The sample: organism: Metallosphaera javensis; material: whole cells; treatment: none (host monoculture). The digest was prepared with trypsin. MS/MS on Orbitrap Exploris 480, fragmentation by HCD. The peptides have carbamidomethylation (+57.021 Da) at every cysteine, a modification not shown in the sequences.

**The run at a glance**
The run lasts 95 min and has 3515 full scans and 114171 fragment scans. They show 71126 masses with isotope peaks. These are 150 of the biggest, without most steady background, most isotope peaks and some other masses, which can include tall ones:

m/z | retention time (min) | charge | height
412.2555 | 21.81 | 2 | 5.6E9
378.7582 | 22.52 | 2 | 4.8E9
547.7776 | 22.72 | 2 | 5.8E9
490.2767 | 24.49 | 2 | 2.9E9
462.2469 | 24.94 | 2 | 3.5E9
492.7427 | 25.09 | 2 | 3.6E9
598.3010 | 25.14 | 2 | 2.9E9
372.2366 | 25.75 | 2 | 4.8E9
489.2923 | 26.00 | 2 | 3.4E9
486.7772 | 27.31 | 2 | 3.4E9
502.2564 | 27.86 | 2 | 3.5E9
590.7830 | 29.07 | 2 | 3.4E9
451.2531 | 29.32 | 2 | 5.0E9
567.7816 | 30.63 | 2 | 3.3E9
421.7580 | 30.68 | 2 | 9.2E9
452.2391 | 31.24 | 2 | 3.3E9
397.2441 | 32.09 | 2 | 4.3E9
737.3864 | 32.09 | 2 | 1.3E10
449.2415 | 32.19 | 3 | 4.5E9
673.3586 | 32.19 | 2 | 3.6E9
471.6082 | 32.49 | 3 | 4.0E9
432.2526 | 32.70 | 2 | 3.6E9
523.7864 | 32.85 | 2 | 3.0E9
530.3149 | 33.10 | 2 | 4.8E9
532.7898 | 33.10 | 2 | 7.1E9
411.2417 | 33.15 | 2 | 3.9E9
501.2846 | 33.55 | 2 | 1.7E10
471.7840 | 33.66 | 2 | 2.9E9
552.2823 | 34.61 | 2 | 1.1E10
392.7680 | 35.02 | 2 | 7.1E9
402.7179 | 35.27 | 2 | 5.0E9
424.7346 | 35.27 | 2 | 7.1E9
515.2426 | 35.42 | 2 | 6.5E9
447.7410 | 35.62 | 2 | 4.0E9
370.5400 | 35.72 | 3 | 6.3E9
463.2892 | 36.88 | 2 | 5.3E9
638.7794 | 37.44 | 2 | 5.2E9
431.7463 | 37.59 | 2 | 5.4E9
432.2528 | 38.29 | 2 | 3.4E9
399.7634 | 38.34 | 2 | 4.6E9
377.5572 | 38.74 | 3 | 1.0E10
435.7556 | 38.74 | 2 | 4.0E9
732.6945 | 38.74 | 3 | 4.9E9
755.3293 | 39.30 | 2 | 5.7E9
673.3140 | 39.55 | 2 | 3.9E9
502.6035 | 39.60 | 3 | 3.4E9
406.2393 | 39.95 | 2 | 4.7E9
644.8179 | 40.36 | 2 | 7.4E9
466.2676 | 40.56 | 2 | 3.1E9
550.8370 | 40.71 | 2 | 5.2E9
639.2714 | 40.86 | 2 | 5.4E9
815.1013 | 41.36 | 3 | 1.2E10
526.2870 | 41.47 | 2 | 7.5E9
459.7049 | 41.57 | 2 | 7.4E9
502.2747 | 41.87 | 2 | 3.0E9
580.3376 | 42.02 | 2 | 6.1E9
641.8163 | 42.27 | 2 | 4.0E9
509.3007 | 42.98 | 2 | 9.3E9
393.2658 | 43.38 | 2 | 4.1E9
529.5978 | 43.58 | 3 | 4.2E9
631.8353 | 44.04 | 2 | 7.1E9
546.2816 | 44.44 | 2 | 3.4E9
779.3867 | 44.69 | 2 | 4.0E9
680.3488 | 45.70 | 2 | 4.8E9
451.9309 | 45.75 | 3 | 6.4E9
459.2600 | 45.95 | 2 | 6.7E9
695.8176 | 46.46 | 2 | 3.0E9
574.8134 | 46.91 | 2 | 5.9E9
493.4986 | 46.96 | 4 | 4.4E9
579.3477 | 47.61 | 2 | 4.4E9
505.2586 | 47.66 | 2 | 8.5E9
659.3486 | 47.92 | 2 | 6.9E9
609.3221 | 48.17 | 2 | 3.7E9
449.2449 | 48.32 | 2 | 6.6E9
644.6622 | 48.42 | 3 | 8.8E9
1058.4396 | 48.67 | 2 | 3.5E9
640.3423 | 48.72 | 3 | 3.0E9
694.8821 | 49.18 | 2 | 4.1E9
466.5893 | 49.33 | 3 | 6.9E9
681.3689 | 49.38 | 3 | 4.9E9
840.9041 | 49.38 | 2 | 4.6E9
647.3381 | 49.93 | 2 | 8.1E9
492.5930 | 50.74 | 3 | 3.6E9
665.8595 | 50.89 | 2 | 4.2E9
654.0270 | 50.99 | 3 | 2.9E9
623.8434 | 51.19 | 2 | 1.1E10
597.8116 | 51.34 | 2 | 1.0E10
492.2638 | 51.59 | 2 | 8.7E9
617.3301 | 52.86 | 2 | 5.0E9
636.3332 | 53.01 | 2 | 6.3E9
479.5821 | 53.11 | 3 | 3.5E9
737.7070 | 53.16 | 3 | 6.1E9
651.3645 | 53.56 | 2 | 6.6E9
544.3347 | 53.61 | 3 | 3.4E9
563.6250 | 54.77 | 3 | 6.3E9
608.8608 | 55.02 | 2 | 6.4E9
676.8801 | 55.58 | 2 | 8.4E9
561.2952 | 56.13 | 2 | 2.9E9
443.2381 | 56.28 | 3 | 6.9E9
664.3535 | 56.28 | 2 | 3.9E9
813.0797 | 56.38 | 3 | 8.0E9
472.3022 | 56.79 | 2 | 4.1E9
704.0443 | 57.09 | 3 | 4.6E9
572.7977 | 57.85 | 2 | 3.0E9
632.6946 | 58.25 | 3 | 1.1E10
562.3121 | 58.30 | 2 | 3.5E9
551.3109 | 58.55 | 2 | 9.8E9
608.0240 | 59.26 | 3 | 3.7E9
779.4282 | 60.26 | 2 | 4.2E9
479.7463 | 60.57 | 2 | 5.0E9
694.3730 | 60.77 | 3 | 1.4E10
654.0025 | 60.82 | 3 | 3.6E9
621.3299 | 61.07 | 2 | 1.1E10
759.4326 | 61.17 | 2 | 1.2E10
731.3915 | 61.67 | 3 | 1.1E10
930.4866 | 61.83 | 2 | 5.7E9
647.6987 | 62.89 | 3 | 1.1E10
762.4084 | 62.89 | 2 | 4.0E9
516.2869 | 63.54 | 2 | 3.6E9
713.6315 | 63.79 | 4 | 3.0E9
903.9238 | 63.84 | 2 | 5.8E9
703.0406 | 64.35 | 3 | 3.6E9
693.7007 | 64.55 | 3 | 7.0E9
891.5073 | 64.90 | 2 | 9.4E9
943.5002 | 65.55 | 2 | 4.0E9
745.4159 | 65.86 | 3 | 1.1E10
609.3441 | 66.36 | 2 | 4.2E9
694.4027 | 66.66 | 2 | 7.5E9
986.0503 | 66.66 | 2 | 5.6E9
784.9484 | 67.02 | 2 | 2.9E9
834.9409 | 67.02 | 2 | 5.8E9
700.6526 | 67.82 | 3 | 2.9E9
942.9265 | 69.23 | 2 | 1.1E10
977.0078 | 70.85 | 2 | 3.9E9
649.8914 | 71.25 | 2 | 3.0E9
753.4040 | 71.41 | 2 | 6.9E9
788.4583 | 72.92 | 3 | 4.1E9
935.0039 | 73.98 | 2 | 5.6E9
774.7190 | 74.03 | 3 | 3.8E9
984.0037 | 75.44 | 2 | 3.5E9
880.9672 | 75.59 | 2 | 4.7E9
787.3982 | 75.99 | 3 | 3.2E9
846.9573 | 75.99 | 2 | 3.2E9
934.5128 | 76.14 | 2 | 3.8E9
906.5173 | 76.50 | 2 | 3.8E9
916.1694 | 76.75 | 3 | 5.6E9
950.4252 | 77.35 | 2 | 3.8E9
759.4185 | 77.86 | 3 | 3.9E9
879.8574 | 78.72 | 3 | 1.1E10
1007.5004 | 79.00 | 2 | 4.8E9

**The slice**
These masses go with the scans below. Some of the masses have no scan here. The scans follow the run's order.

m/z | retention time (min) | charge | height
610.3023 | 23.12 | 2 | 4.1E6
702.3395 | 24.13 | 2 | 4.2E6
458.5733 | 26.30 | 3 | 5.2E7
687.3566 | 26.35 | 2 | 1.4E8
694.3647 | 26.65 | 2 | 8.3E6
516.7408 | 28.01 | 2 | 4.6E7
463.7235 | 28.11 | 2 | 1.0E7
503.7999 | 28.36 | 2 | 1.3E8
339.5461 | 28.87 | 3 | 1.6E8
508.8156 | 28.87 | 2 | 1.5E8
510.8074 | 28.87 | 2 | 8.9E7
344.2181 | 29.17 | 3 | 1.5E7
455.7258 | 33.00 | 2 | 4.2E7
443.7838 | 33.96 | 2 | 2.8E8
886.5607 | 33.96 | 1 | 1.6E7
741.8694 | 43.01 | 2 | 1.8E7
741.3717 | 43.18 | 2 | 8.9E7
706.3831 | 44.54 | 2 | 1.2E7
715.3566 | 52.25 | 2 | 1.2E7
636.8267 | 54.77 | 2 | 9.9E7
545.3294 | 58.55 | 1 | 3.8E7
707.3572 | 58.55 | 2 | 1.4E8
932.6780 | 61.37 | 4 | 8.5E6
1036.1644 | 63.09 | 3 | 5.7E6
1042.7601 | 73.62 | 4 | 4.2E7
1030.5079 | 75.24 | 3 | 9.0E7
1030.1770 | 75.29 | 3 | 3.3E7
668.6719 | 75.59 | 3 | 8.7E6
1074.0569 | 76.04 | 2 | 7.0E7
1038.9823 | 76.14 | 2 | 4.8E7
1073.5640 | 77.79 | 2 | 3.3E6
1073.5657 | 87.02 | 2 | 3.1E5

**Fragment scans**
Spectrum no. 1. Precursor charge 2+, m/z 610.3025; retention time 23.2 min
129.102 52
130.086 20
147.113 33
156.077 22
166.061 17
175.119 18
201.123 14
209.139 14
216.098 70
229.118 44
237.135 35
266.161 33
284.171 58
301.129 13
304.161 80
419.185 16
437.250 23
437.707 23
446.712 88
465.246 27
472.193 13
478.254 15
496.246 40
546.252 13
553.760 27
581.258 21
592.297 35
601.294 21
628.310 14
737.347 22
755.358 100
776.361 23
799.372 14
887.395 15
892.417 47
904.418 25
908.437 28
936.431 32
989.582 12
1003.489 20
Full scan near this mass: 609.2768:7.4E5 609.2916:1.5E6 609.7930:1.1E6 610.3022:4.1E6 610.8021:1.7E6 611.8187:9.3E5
Peaks accounted for:
147.113 y1 +K
284.171 y2 +H
478.254 y4 +GH
592.297 y5 +N
755.358 y6 +Y
892.417 y7 +H
446.712 y7++
496.246 y8++ +V
553.760 y9++ +D
229.118 b2 +ID
465.246 b4 +VH
628.310 b5 +Y
799.372 b7 +NG
936.431 b8 +H
129.102 y1-H2O
130.086 y1-NH3
266.161 y2-H2O
201.123 a2
437.250 a4
908.437 a8
601.294 parent-H2O++
209.139 internal-VH-CO
237.135 internal-VH
301.129 internal-HY
472.193 internal-HYNG
Match: IDVHYNGHHK [high, 99%]

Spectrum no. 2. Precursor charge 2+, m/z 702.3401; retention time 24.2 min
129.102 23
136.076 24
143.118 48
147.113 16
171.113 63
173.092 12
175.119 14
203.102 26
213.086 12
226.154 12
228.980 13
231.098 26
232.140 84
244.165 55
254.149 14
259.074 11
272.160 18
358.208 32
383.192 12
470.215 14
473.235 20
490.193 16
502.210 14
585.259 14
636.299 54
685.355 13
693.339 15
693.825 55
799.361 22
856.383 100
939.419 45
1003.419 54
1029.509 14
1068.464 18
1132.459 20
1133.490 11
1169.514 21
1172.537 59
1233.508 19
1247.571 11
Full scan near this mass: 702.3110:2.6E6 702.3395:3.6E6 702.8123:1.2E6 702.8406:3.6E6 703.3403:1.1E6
Peaks accounted for:
175.119 y1 +R
232.140 y2 +G
1247.571 y11
1172.537 b10
693.339 parent-H2O++
693.825 parent-NH3++
Match: RECPNSLSIDGR [fairly high, 90%]

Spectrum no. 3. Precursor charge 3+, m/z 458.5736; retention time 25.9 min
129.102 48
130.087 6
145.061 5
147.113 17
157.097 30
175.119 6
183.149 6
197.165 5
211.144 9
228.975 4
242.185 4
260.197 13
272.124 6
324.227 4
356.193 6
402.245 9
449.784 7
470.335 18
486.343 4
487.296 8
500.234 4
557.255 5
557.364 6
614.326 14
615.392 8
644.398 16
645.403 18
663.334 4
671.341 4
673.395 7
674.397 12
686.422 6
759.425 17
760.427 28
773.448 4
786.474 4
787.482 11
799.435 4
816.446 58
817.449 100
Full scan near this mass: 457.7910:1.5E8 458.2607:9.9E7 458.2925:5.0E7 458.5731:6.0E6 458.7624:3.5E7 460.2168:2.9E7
Peaks accounted for: nothing assigned
Match: unassigned

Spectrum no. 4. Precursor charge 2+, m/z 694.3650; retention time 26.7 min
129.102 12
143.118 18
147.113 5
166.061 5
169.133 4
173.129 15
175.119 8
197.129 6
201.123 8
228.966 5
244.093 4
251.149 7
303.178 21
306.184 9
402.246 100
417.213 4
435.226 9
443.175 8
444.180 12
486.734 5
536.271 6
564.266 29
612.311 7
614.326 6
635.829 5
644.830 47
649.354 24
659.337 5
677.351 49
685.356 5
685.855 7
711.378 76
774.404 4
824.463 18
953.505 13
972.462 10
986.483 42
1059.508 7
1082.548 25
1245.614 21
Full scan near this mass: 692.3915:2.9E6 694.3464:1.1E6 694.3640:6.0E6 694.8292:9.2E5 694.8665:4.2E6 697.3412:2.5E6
Peaks accounted for: nothing assigned
Match: unassigned

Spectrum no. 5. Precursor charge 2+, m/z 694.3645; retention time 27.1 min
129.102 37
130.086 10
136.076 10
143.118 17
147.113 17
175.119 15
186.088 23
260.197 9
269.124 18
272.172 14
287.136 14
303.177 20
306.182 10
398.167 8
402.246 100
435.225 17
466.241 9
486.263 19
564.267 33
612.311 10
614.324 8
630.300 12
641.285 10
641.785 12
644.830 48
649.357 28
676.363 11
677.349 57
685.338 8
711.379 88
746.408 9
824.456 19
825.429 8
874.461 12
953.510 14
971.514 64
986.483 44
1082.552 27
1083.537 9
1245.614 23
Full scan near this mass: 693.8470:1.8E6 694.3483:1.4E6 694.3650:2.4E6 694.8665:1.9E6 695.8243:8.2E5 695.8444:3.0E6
Peaks accounted for: nothing assigned
Match: no reliable match

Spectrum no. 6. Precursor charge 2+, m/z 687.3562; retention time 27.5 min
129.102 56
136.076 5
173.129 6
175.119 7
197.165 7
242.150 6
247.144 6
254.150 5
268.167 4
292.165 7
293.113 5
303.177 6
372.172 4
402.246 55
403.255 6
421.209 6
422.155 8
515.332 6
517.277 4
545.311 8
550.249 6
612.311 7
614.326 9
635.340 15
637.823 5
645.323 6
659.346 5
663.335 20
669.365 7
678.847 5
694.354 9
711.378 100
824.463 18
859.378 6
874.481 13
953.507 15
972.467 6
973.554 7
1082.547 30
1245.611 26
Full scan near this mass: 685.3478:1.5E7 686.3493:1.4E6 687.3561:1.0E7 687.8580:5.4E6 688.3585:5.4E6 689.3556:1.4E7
Peaks accounted for: nothing assigned
Match: unidentified

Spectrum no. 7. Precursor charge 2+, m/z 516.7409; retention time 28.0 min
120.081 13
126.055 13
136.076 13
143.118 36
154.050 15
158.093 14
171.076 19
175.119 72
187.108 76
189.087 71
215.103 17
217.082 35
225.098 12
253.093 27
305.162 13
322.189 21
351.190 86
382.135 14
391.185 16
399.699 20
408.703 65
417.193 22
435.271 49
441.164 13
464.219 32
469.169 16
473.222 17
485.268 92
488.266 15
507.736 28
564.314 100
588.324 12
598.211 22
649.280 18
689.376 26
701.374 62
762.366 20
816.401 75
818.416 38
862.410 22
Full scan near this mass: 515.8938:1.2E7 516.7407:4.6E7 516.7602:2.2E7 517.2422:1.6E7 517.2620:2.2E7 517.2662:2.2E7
Peaks accounted for:
175.119 y1 +R
322.189 y2 +F
435.271 y3 +L
564.314 y4 +E
701.374 y5 +H
351.190 y5++
816.401 y6 +D
408.703 y6++
473.222 y7++ +E
217.082 b2 +SE
469.169 b4 +DH
598.211 b5 +E
158.093 y1-NH3
305.162 y2-NH3
399.699 y6-H2O++
464.219 y7-H2O++
189.087 a2
507.736 parent-H2O++
225.098 internal-DH-CO
253.093 internal-DH
382.135 internal-EDH
120.081 imm(F)
Match: SEDHELFR [high, 99%]

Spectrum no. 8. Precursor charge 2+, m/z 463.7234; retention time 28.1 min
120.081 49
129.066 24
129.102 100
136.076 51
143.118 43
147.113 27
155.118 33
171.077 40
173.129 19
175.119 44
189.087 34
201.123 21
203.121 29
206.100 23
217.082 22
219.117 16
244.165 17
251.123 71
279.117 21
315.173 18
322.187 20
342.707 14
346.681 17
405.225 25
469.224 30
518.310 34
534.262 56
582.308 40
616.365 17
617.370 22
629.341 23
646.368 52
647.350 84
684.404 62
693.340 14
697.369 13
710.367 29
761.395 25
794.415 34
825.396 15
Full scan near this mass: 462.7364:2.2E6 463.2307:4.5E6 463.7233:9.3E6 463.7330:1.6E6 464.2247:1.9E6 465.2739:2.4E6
Peaks accounted for:
175.119 y1 +R
322.187 y2 +F
469.224 y3 +M[+15.9949]
582.308 y4 +I
710.367 y5 +Q
825.396 y6 +D
217.082 b2 +TD
405.225 y3-CH4SO
518.310 y4-CH4SO
646.368 y5-CH4SO
693.340 y5-NH3
761.395 y6-CH4SO
189.087 a2
120.081 imm(F)
Match: TDQIM[+15.9949]FR [high, 99%]

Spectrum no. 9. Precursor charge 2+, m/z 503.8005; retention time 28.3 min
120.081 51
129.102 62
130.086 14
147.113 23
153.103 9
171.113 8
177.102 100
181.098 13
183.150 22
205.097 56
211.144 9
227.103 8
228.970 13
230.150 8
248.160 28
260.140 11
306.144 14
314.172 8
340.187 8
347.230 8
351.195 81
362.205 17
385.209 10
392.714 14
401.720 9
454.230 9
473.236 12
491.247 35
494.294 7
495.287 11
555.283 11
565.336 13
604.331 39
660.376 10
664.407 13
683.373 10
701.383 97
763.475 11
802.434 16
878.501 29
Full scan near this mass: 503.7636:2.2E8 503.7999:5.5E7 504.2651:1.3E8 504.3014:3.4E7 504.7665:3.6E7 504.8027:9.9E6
Peaks accounted for:
147.113 y1 +K
248.160 y2 +T
347.230 y3 +V
494.294 y4 +F
565.336 y5 +A
664.407 y6 +V
763.475 y7 +V
878.501 y8 +D
660.376 b6
129.102 y1-H2O
130.086 y1-NH3
230.150 y2-H2O
227.103 b2-NH3
495.287 parent-NH3++
314.172 internal-DVV
385.209 internal-DVVA
120.081 imm(F)
Match: KDVVAFVTK [high, 99%]

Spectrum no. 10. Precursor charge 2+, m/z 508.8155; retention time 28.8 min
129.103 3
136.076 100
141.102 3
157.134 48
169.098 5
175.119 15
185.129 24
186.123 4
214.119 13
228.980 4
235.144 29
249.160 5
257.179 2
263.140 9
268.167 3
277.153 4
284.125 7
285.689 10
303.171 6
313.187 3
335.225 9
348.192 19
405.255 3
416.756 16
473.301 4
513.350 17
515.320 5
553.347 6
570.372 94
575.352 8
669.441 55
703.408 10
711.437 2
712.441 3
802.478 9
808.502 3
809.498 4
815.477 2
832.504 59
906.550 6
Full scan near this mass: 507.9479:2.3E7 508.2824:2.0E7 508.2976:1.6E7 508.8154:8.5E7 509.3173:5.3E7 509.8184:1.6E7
Peaks accounted for:
175.119 y1 +R
513.350 y4 +PLK
257.179 y4++
570.372 y5 +G
285.689 y5++
669.441 y6 +V
335.225 y6++
832.504 y7 +Y
416.756 y7++
473.301 y8++ +L
185.129 b2 +AL
348.192 b3 +Y
553.347 y5-NH3
815.477 y7-NH3
157.134 a2
235.144 internal-YV-CO
249.160 internal-LY-CO
263.140 internal-YV
268.167 internal-GPL
277.153 internal-LY
136.076 imm(Y)
Match: ALYVGPLKR [high, 99%]

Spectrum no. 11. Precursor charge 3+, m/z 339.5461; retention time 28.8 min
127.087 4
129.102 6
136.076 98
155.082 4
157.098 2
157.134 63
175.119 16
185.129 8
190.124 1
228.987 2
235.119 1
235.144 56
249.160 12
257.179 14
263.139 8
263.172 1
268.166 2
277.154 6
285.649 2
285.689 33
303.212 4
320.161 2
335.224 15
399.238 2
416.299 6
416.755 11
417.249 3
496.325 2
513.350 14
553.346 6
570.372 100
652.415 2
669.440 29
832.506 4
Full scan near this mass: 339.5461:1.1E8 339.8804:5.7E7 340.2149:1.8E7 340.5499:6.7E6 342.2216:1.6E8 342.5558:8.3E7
Same neutral mass as scan 10, at another charge and at about the same time. Recurring here: scan 10's y4, y4++, y5, y5++, y6, y6++, y7 and y7++.
Peaks accounted for:
175.119 y1 +R
303.212 y2 +K
416.299 y3 +L
513.350 y4 +P
257.179 y4++
570.372 y5 +G
285.689 y5++
669.440 y6 +V
335.224 y6++
832.506 y7 +Y
416.755 y7++
185.129 b2 +AL
496.325 y4-NH3
553.346 y5-NH3
652.415 y6-NH3
157.134 a2
127.087 internal-GP-CO
129.102 internal-VG-CO
155.082 internal-GP
157.098 internal-VG
235.144 internal-YV-CO
249.160 internal-LY-CO
263.139 internal-YV
268.166 internal-GPL
277.154 internal-LY
320.161 internal-YVG
136.076 imm(Y)
Match: ALYVGPLKR [high, 99%]

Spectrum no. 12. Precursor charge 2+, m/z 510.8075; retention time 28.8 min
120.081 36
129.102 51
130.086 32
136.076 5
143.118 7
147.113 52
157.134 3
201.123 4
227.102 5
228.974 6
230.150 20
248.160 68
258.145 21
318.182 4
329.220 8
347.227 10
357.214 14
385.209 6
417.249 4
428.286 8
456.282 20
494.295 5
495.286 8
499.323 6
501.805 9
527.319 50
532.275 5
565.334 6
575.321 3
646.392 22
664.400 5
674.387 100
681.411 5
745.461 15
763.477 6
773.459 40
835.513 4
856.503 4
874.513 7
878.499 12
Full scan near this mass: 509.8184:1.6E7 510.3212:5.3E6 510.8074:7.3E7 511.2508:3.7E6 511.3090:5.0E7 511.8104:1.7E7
Peaks accounted for: nothing assigned
Match: unknown

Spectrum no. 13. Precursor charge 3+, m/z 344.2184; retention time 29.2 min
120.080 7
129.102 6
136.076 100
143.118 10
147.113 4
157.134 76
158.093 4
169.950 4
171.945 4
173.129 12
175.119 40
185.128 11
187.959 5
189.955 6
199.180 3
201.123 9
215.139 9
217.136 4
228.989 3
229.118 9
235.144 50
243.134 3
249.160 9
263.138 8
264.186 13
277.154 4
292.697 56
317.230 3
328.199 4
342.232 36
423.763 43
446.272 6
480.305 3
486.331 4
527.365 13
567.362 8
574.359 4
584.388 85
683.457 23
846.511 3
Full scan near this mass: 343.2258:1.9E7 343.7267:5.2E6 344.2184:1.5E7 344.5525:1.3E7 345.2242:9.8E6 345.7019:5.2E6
Relative to scan 11, the neutral mass is about 14.02 Da heavier. Recurring here: scan 11's b2 and y1. Shifted by that mass, divided by the ion's charge: scan 11's y2 to 317.230, y4 to 527.365, y4++ to 264.186, y5 to 584.388, y5++ to 292.697.
Peaks accounted for:
175.119 y1 +R
317.230 y2 +K[+14.0157]
527.365 y4 +PL
264.186 y4++
584.388 y5 +G
292.697 y5++
683.457 y6 +V
342.232 y6++
846.511 y7 +Y
423.763 y7++
480.305 y8++ +L
185.128 b2 +AL
158.093 y1-NH3
567.362 y5-NH3
157.134 a2
235.144 internal-YV-CO
249.160 internal-LY-CO
263.138 internal-YV
277.154 internal-LY
136.076 imm(Y)
Match: ALYVGPLK[+14.0157]R [fairly high, 90%]

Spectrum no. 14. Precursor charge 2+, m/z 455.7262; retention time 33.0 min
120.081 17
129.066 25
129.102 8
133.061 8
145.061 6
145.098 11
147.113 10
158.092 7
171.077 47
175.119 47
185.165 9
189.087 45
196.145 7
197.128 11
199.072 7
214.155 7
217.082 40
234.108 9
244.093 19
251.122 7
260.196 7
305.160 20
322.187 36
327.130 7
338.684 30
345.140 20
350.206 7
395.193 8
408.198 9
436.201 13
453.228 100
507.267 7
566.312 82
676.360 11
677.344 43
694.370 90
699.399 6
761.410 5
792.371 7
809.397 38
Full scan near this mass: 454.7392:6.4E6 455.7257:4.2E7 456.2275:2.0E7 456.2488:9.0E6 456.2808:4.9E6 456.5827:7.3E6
Against scan 8, this peptide measures about 15.99 Da lighter. Recurring here: scan 8's b2, y1 and y2. Shifted by that mass: scan 8's y3 to 453.228, y4 to 566.312, y5 to 694.370, y6 to 809.397.
Peaks accounted for:
175.119 y1 +R
322.187 y2 +F
453.228 y3 +M
566.312 y4 +I
694.370 y5 +Q
809.397 y6 +D
217.082 b2 +TD
345.140 b3 +Q
158.092 y1-NH3
305.160 y2-NH3
436.201 y3-NH3
677.344 y5-NH3
792.371 y6-NH3
199.072 b2-H2O
327.130 b3-H2O
189.087 a2
244.093 internal-DQ
120.081 imm(F)
Match: TDQIMFR [high, 99%]

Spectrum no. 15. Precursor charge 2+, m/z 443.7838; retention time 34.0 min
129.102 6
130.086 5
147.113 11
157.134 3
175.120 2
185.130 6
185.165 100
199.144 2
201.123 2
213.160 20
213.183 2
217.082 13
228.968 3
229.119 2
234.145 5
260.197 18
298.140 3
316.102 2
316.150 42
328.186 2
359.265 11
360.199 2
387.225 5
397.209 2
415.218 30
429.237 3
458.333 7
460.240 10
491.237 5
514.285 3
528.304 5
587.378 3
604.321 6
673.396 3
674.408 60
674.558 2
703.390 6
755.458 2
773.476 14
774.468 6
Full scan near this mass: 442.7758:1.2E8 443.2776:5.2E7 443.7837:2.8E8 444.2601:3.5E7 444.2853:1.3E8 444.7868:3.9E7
Peaks accounted for:
147.113 y1 +K
260.197 y2 +I
359.265 y3 +V
458.333 y4 +V
587.378 y5 +E
674.408 y6 +S
773.476 y7 +V
213.160 b2 +LV
429.237 b4 +SE
528.304 b5 +V
129.102 y1-H2O
130.086 y1-NH3
185.165 a2
199.144 internal-VV
201.123 internal-EV-CO
217.082 internal-SE
229.119 internal-EV
298.140 internal-VSE-H2O
316.150 internal-VSE
328.186 internal-EVV
415.218 internal-VSEV
Match: LVSEVVIK [high, 99%]

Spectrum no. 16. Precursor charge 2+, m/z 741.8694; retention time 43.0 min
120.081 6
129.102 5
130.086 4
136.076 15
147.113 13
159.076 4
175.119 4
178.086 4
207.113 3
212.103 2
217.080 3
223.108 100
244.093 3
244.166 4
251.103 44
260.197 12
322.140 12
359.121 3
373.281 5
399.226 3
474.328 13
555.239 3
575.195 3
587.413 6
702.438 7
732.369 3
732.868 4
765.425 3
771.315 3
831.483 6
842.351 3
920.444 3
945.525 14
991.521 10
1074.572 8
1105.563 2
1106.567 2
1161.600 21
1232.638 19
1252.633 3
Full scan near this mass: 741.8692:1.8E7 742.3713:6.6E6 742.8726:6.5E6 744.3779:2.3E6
Peaks accounted for:
175.119 y1 +R
765.425 y7
991.521 y9 +PE
1105.563 y10 +N
1252.633 y11 +F
212.103 b2-H2O
732.369 parent-H2O++
120.081 imm(F)
136.076 imm(Y)
732.868 parent-H2O++ isotope
1106.567 y10 isotope
Match: QTFNPEYVGAVTR as its M+1 isotope [medium, 65%]

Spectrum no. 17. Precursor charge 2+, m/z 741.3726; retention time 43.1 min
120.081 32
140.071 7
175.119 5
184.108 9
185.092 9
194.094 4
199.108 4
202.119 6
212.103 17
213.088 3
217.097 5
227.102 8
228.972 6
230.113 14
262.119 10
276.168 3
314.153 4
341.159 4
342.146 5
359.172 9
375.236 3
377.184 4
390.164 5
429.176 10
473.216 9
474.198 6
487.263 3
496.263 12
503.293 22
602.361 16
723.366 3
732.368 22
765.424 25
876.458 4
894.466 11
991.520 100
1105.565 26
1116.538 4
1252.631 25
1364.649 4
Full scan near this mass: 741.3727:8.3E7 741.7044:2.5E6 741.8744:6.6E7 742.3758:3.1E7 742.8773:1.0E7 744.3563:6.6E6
Peaks accounted for:
175.119 y1 +R
276.168 y2 +T
375.236 y3 +V
503.293 y5 +GA
602.361 y6 +V
765.424 y7 +Y
894.466 y8 +E
991.520 y9 +P
496.263 y9++
1105.565 y10 +N
1252.631 y11 +F
230.113 b2 +QT
377.184 b3 +F
876.458 y8-H2O
487.263 y9-H2O++
212.103 b2-H2O
213.088 b2-NH3
359.172 b3-H2O
473.216 b4-H2O
474.198 b4-NH3
202.119 a2
732.368 parent-H2O++
199.108 internal-PE-CO
227.102 internal-PE
262.119 internal-FN
390.164 internal-PEY
120.081 imm(F)
Match: QTFNPEYVGAVTR [high, 99%]

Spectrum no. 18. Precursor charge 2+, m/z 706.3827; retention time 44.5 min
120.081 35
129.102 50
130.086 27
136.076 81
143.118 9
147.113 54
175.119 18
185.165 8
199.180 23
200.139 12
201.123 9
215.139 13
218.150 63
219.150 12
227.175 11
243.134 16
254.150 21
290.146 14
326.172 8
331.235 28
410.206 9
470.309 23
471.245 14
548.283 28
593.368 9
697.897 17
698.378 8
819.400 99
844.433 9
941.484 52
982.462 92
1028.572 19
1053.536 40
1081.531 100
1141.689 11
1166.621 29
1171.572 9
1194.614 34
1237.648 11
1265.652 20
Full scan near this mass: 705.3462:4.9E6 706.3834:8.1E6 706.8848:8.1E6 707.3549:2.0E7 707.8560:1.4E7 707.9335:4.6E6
Peaks accounted for:
147.113 y1 +K
218.150 y2 +A
331.235 y3 +I
593.368 y5 +YV
548.283 b4
819.400 b7 +VGD
410.206 b7++
982.462 b8 +Y
1081.531 b9 +V
1194.614 b10 +I
1265.652 b11 +A
129.102 y1-H2O
130.086 y1-NH3
200.139 y2-H2O
201.123 y2-NH3
1237.648 y11-H2O
1053.536 a9
1166.621 a10
136.076 imm(Y)
Match: RYIDVGDYVIAK [high, 99%]

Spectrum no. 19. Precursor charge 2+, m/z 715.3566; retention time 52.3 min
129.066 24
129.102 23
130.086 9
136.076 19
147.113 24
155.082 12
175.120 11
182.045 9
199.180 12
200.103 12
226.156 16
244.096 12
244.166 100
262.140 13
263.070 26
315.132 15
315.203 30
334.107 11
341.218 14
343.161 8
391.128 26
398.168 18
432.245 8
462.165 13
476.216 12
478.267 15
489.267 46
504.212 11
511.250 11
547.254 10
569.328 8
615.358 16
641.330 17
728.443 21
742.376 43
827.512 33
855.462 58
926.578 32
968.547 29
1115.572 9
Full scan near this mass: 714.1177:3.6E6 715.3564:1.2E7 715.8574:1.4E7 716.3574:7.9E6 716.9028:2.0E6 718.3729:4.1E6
Peaks accounted for:
147.113 y1 +K
244.166 y2 +P
315.203 y3 +A
478.267 y4 +Y
641.330 y5 +Y
742.376 y6 +T
855.462 y7 +L
968.547 y8 +I
1115.572 y9 +M[+15.9949]
129.066 b2 +AG
200.103 b3 +A
315.132 b4 +D
462.165 b5 +M[+15.9949]
129.102 y1-H2O
130.086 y1-NH3
226.156 y2-H2O
398.168 b5-CH4SO
511.250 b6-CH4SO
263.070 internal-DM[+15.9949]
334.107 internal-ADM[+15.9949]
391.128 internal-GADM[+15.9949]
136.076 imm(Y)
Match: AGADM[+15.9949]ILTYYAPK [high, 99%]

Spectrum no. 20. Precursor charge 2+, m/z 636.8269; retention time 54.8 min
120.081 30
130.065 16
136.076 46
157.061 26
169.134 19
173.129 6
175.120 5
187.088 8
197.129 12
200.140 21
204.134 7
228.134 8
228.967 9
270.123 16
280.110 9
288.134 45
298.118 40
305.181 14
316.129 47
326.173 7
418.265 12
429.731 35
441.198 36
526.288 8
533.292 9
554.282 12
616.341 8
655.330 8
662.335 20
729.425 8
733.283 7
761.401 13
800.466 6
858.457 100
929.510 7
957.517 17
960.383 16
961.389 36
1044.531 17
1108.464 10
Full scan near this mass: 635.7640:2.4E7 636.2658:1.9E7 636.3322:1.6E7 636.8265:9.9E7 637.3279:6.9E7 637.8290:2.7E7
Peaks accounted for:
204.134 y2 +GK
305.181 y3 +T
418.265 y4 +I
533.292 y5 +D
662.335 y6 +E
761.401 y7 +V
858.457 y8 +P
429.731 y8++
957.517 y9 +V
316.129 b2 +EW
298.118 b2-H2O
288.134 a2
169.134 internal-VP-CO
197.129 internal-VP
326.173 internal-PVE
441.198 internal-PVED
554.282 internal-PVEDI
655.330 internal-PVEDIT
Match: EWVPVEDITGK [high, 99%]

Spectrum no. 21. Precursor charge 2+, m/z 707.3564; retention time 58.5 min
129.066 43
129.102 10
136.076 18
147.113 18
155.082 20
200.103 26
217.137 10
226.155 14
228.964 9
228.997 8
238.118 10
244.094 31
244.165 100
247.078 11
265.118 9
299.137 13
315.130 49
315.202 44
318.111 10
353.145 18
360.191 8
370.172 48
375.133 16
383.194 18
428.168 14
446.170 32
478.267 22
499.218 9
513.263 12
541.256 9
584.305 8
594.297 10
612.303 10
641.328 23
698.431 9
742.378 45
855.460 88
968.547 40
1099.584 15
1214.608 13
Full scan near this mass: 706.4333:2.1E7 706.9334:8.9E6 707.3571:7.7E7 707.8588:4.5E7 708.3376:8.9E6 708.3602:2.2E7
Compared with scan 19, the neutral mass is about 16.00 Da lighter. Recurring here: that scan's y1, y2, y3, y4, y5, y6, y7 and y8. Moved by the same mass: scan 19's b5 to 446.170, y9 to 1099.584.
Peaks accounted for:
147.113 y1 +K
244.165 y2 +P
315.202 y3 +A
478.267 y4 +Y
641.328 y5 +Y
742.378 y6 +T
855.460 y7 +L
968.547 y8 +I
1099.584 y9 +M
1214.608 y10 +D
129.066 b2 +AG
200.103 b3 +A
315.130 b4 +D
446.170 b5 +M
129.102 y1-H2O
226.155 y2-H2O
244.094 internal-GAD
265.118 internal-TY
318.111 internal-ADM
375.133 internal-GADM
499.218 internal-TYYA
136.076 imm(Y)
Match: AGADMILTYYAPK [high, 99%]

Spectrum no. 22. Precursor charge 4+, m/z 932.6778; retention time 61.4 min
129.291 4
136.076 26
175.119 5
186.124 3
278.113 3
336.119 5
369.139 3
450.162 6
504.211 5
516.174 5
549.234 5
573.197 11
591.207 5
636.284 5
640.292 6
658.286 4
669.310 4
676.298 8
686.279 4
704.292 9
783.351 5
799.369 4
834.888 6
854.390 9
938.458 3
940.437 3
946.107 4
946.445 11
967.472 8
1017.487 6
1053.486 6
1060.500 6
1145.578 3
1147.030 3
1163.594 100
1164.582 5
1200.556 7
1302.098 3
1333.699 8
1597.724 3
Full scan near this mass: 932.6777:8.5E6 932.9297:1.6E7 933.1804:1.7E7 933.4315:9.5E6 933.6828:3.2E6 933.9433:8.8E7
Peaks accounted for:
938.458 y8
1053.486 y9 +D
1200.556 y10 +F
669.310 y11++ +H
1597.724 y13 +PY
799.369 y13++
834.888 y14++ +A
1147.030 y20++
946.107 y25+++
1017.487 y27+++ +TI
1060.500 y28+++ +E
336.119 b3 +DGY
450.162 b4 +N
549.234 b5 +V
940.437 y16-NH3++
136.076 imm(Y)
946.445 y25+++ isotope
Match: DGYNVETISFATHTGTHIDAPYHFDEYGVT[+27.9949]VDK [very low, 35%]

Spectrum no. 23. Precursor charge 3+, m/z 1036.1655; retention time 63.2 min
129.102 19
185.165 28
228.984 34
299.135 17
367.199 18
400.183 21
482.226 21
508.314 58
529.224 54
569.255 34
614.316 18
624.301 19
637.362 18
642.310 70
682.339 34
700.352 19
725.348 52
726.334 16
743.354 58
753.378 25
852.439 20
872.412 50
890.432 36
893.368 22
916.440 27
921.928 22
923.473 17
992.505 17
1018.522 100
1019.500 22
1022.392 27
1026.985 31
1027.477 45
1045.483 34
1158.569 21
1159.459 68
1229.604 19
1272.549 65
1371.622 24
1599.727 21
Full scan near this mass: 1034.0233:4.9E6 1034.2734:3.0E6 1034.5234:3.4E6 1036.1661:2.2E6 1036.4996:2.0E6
Peaks accounted for:
367.199 y3 +GYK
482.226 y4 +N[+0.9840]
569.255 y5 +S
682.339 y6 +L
753.378 y7 +A
916.440 y8 +Y
1045.483 y9 +E
1158.569 y10 +I
1229.604 y11 +A
129.102 y1-H2O
1027.477 y9-H2O
185.165 a2
Match: VLNENPNHPGSLGIAM[+15.9949]SEAIEYALSN[+0.9840]GYK as its M+1 isotope [very low, 35%]

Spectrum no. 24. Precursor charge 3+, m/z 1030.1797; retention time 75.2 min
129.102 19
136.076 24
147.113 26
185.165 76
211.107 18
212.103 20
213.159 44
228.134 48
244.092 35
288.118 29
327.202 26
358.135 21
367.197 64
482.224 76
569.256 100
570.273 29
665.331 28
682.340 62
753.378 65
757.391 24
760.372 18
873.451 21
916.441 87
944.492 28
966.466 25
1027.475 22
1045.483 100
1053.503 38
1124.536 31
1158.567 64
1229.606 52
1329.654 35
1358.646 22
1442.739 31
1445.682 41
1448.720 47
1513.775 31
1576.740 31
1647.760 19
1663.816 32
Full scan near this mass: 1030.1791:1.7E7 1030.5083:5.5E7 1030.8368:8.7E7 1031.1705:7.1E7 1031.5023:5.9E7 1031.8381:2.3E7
Peaks accounted for:
147.113 y1 +K
367.197 y3 +GY
213.159 b2 +VL
327.202 b3 +N
1329.654 b13
665.331 b13++
1442.739 b14 +I
1513.775 b15 +A
757.391 b15++
966.466 b19++
129.102 y1-H2O
1027.475 y9-NH3
185.165 a2
288.118 internal-SEA
358.135 internal-NEN
136.076 imm(Y)
Match: VLNENPNHPGSLGIAMSEAIEYALSNGYK [fairly high, 90%]

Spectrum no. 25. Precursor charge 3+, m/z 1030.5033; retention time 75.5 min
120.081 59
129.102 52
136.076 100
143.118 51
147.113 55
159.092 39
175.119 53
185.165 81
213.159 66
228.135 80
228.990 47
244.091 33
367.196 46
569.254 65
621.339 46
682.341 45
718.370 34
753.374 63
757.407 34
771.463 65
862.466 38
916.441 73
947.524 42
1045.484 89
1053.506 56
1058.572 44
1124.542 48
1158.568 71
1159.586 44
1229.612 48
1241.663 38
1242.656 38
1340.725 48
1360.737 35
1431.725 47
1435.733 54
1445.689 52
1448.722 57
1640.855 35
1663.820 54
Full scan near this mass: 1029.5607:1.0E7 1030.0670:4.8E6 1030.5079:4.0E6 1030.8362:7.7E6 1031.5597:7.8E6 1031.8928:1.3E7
Against scan 24, this peptide measures about 0.97 Da heavier. Shared peaks include that scan's b2, y1 and y3.
Peaks accounted for:
147.113 y1 +K
367.196 y3 +GY
569.254 y5 +SN[+0.9840]
682.341 y6 +L
753.374 y7 +A
916.441 y8 +Y
1045.484 y9 +E
1158.568 y10 +I
1229.612 y11 +A
1445.689 y13 +SE
213.159 b2 +VL
129.102 y1-H2O
185.165 a2
228.135 internal-LN
244.091 internal-NE
136.076 imm(Y)
Match: VLNENPNHPGSLGIAMSEAIEYALSN[+0.9840]GYK [fairly high, 90%]

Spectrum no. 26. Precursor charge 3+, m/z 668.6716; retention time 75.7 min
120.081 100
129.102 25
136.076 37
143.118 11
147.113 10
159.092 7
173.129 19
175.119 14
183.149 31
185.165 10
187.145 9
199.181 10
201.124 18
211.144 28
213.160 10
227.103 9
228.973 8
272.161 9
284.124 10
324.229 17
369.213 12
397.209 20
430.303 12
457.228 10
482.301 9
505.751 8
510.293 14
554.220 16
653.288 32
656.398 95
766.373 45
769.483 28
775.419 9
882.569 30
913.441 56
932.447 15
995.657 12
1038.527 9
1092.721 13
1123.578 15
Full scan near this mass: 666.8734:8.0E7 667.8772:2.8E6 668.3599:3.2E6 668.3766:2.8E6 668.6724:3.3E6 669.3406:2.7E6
Peaks accounted for:
175.119 y1 +R
775.419 y7
120.081 imm(F)
Match: GFNHLDGLLDFGDALMIR [low, 45%]

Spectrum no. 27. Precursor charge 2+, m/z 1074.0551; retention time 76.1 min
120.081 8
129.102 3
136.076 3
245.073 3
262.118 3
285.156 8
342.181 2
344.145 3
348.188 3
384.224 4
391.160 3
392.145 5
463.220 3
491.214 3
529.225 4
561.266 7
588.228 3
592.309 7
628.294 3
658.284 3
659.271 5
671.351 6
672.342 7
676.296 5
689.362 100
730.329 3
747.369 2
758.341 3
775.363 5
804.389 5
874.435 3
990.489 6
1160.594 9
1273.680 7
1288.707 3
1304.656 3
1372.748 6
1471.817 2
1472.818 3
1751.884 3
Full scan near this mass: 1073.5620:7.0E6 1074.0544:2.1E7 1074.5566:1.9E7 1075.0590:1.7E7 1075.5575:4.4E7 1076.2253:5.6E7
Peaks accounted for:
348.188 y3 +SNK
592.309 y5 +PF
689.362 y6 +P
804.389 y7 +D
990.489 y9 +SV
1160.594 y11 +GI
1273.680 y12 +L
1372.748 y13 +V
1471.817 y14 +V
392.145 b3 +FN[+0.9840]E
491.214 b4 +V
676.296 b6 +NA
775.363 b7 +V
874.435 b8 +V
129.102 y1-H2O
671.351 y6-H2O
672.342 y6-NH3
588.228 b5-NH3
658.284 b6-H2O
659.271 b6-NH3
758.341 b7-NH3
463.220 a4
747.369 a7
285.156 internal-VNA
342.181 internal-PPF
344.145 internal-N[+0.9840]EV
384.224 internal-VNAV
120.081 imm(F)
1472.818 y14 isotope
Match: FN[+0.9840]EVNAVVLGISVDPPFSNK [low, 55%]; FN[+0.9840]EVNAVVIGISVDPPFSNK [very low, 20%]

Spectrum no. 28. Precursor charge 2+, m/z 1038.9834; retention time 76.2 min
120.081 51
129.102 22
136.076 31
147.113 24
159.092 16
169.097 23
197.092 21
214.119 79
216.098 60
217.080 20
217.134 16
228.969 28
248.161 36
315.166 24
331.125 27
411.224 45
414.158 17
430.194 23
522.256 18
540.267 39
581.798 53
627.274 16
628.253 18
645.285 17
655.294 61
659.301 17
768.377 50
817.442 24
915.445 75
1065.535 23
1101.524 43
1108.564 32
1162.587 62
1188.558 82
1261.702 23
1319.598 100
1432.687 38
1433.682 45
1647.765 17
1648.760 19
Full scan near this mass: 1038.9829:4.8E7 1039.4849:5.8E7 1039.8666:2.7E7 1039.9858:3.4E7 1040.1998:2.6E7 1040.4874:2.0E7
Peaks accounted for:
147.113 y1 +K
248.161 y2 +T
411.224 y3 +Y
540.267 y4 +E
655.294 y5 +D
768.377 y6 +L
915.445 y7 +F
1101.524 y8 +W
1188.558 y9 +S
1319.598 y10 +M
1432.687 y11 +I
1647.765 y13 +SQ
214.119 b2 +VN
315.166 b3 +T
430.194 b4 +D
645.285 b6 +SQ
129.102 y1-H2O
522.256 y4-H2O
197.092 b2-NH3
627.274 b6-H2O
628.253 b6-NH3
216.098 internal-NT
217.080 internal-TD
331.125 internal-NTD
120.081 imm(F)
136.076 imm(Y)
159.092 imm(W)
1433.682 y11 isotope
1648.760 y13 isotope
Match: VNTDSQIMSWFLDEYTK [high, 99%]

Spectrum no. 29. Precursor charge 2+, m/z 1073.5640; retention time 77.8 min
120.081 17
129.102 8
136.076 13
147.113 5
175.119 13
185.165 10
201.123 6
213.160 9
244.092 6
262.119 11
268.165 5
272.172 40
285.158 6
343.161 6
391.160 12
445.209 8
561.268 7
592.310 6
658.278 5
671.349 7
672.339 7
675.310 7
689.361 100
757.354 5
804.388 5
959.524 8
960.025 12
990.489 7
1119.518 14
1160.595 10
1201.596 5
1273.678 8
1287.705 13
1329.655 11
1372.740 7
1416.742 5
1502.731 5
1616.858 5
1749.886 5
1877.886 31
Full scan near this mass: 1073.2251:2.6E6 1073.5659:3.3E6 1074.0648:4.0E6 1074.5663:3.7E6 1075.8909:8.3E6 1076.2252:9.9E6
Peaks accounted for:
147.113 y1 +K
592.310 y5
689.361 y6 +P
804.388 y7 +D
990.489 y9 +SV
1160.595 y11 +GI
1273.678 y12 +L
1372.740 y13 +V
262.119 b2 +FN
391.160 b3 +E
675.310 b6 +VNA
129.102 y1-H2O
671.349 y6-H2O
672.339 y6-NH3
658.278 b6-NH3
757.354 b7-NH3
185.165 internal-VL-CO
201.123 internal-IS
213.160 internal-VL
244.092 internal-NE
285.158 internal-VNA
343.161 internal-NEV
120.081 imm(F)
Match: FNEVNAVVLGISVDPPFSNK [medium, 70%]; FNEVNAVVIGISVDPPFSNK [very low, 25%]

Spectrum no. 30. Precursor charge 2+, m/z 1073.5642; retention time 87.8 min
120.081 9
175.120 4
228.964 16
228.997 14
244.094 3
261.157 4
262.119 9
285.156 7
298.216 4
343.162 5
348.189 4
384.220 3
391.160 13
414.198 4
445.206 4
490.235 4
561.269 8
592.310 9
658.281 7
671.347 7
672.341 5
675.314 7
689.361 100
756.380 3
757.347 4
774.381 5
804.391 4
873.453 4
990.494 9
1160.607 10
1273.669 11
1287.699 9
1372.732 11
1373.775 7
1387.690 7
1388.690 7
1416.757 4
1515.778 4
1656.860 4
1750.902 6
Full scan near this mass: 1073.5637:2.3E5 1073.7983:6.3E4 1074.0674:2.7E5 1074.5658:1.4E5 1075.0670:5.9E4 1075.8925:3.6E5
Peaks accounted for:
261.157 y2 +NK
348.189 y3 +S
592.310 y5 +PF
689.361 y6 +P
804.391 y7 +D
990.494 y9 +SV
1160.607 y11 +GI
1273.669 y12 +L
1372.732 y13 +V
262.119 b2 +FN
391.160 b3 +E
490.235 b4 +V
675.314 b6 +NA
774.381 b7 +V
873.453 b8 +V
671.347 y6-H2O
672.341 y6-NH3
658.281 b6-NH3
756.380 b7-H2O
757.347 b7-NH3
244.094 internal-NE
285.156 internal-VNA
343.162 internal-NEV
414.198 internal-EVNA
120.081 imm(F)
Match: FNEVNAVVLGISVDPPFSNK [medium, 70%]; FNEVNAVVIGISVDPPFSNK [very low, 25%]

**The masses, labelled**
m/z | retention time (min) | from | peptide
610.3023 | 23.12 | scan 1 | IDVHYNGHHK
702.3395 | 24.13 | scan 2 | RECPNSLSIDGR
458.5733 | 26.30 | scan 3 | unknown
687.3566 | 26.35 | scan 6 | unknown
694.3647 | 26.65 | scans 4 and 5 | unknown
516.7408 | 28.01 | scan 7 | SEDHELFR
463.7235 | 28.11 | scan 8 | TDQIM[+15.9949]FR
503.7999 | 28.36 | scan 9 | KDVVAFVTK
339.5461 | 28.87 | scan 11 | ALYVGPLKR
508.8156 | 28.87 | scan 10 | ALYVGPLKR
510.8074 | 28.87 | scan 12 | unknown
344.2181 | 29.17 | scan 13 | ALYVGPLK[+14.0157]R
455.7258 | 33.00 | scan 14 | TDQIMFR
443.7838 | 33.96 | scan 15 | LVSEVVIK
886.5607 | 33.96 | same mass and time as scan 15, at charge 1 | LVSEVVIK
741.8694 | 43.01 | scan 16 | QTFNPEYVGAVTR as its M+1 isotope (uncertain)
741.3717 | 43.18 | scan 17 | QTFNPEYVGAVTR
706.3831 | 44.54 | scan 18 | RYIDVGDYVIAK
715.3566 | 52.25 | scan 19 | AGADM[+15.9949]ILTYYAPK
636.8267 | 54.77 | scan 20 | EWVPVEDITGK
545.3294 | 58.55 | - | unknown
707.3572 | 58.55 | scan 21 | AGADMILTYYAPK
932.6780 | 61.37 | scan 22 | DGYNVETISFATHTGTHIDAPYHFDEYGVT[+27.9949]VDK (only a guess)
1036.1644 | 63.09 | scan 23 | VLNENPNHPGSLGIAM[+15.9949]SEAIEYALSN[+0.9840]GYK as its M+1 isotope (only a guess)
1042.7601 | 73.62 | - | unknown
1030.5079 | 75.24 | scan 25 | VLNENPNHPGSLGIAMSEAIEYALSN[+0.9840]GYK
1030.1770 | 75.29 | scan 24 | VLNENPNHPGSLGIAMSEAIEYALSNGYK
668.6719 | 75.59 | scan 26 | GFNHLDGLLDFGDALMIR (only a guess)
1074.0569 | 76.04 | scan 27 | FN[+0.9840]EVNAVVLGISVDPPFSNK (uncertain)
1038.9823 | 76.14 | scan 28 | VNTDSQIMSWFLDEYTK
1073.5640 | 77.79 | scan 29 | FNEVNAVVLGISVDPPFSNK (I or L uncertain)
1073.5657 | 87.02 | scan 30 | FNEVNAVVLGISVDPPFSNK (I or L uncertain)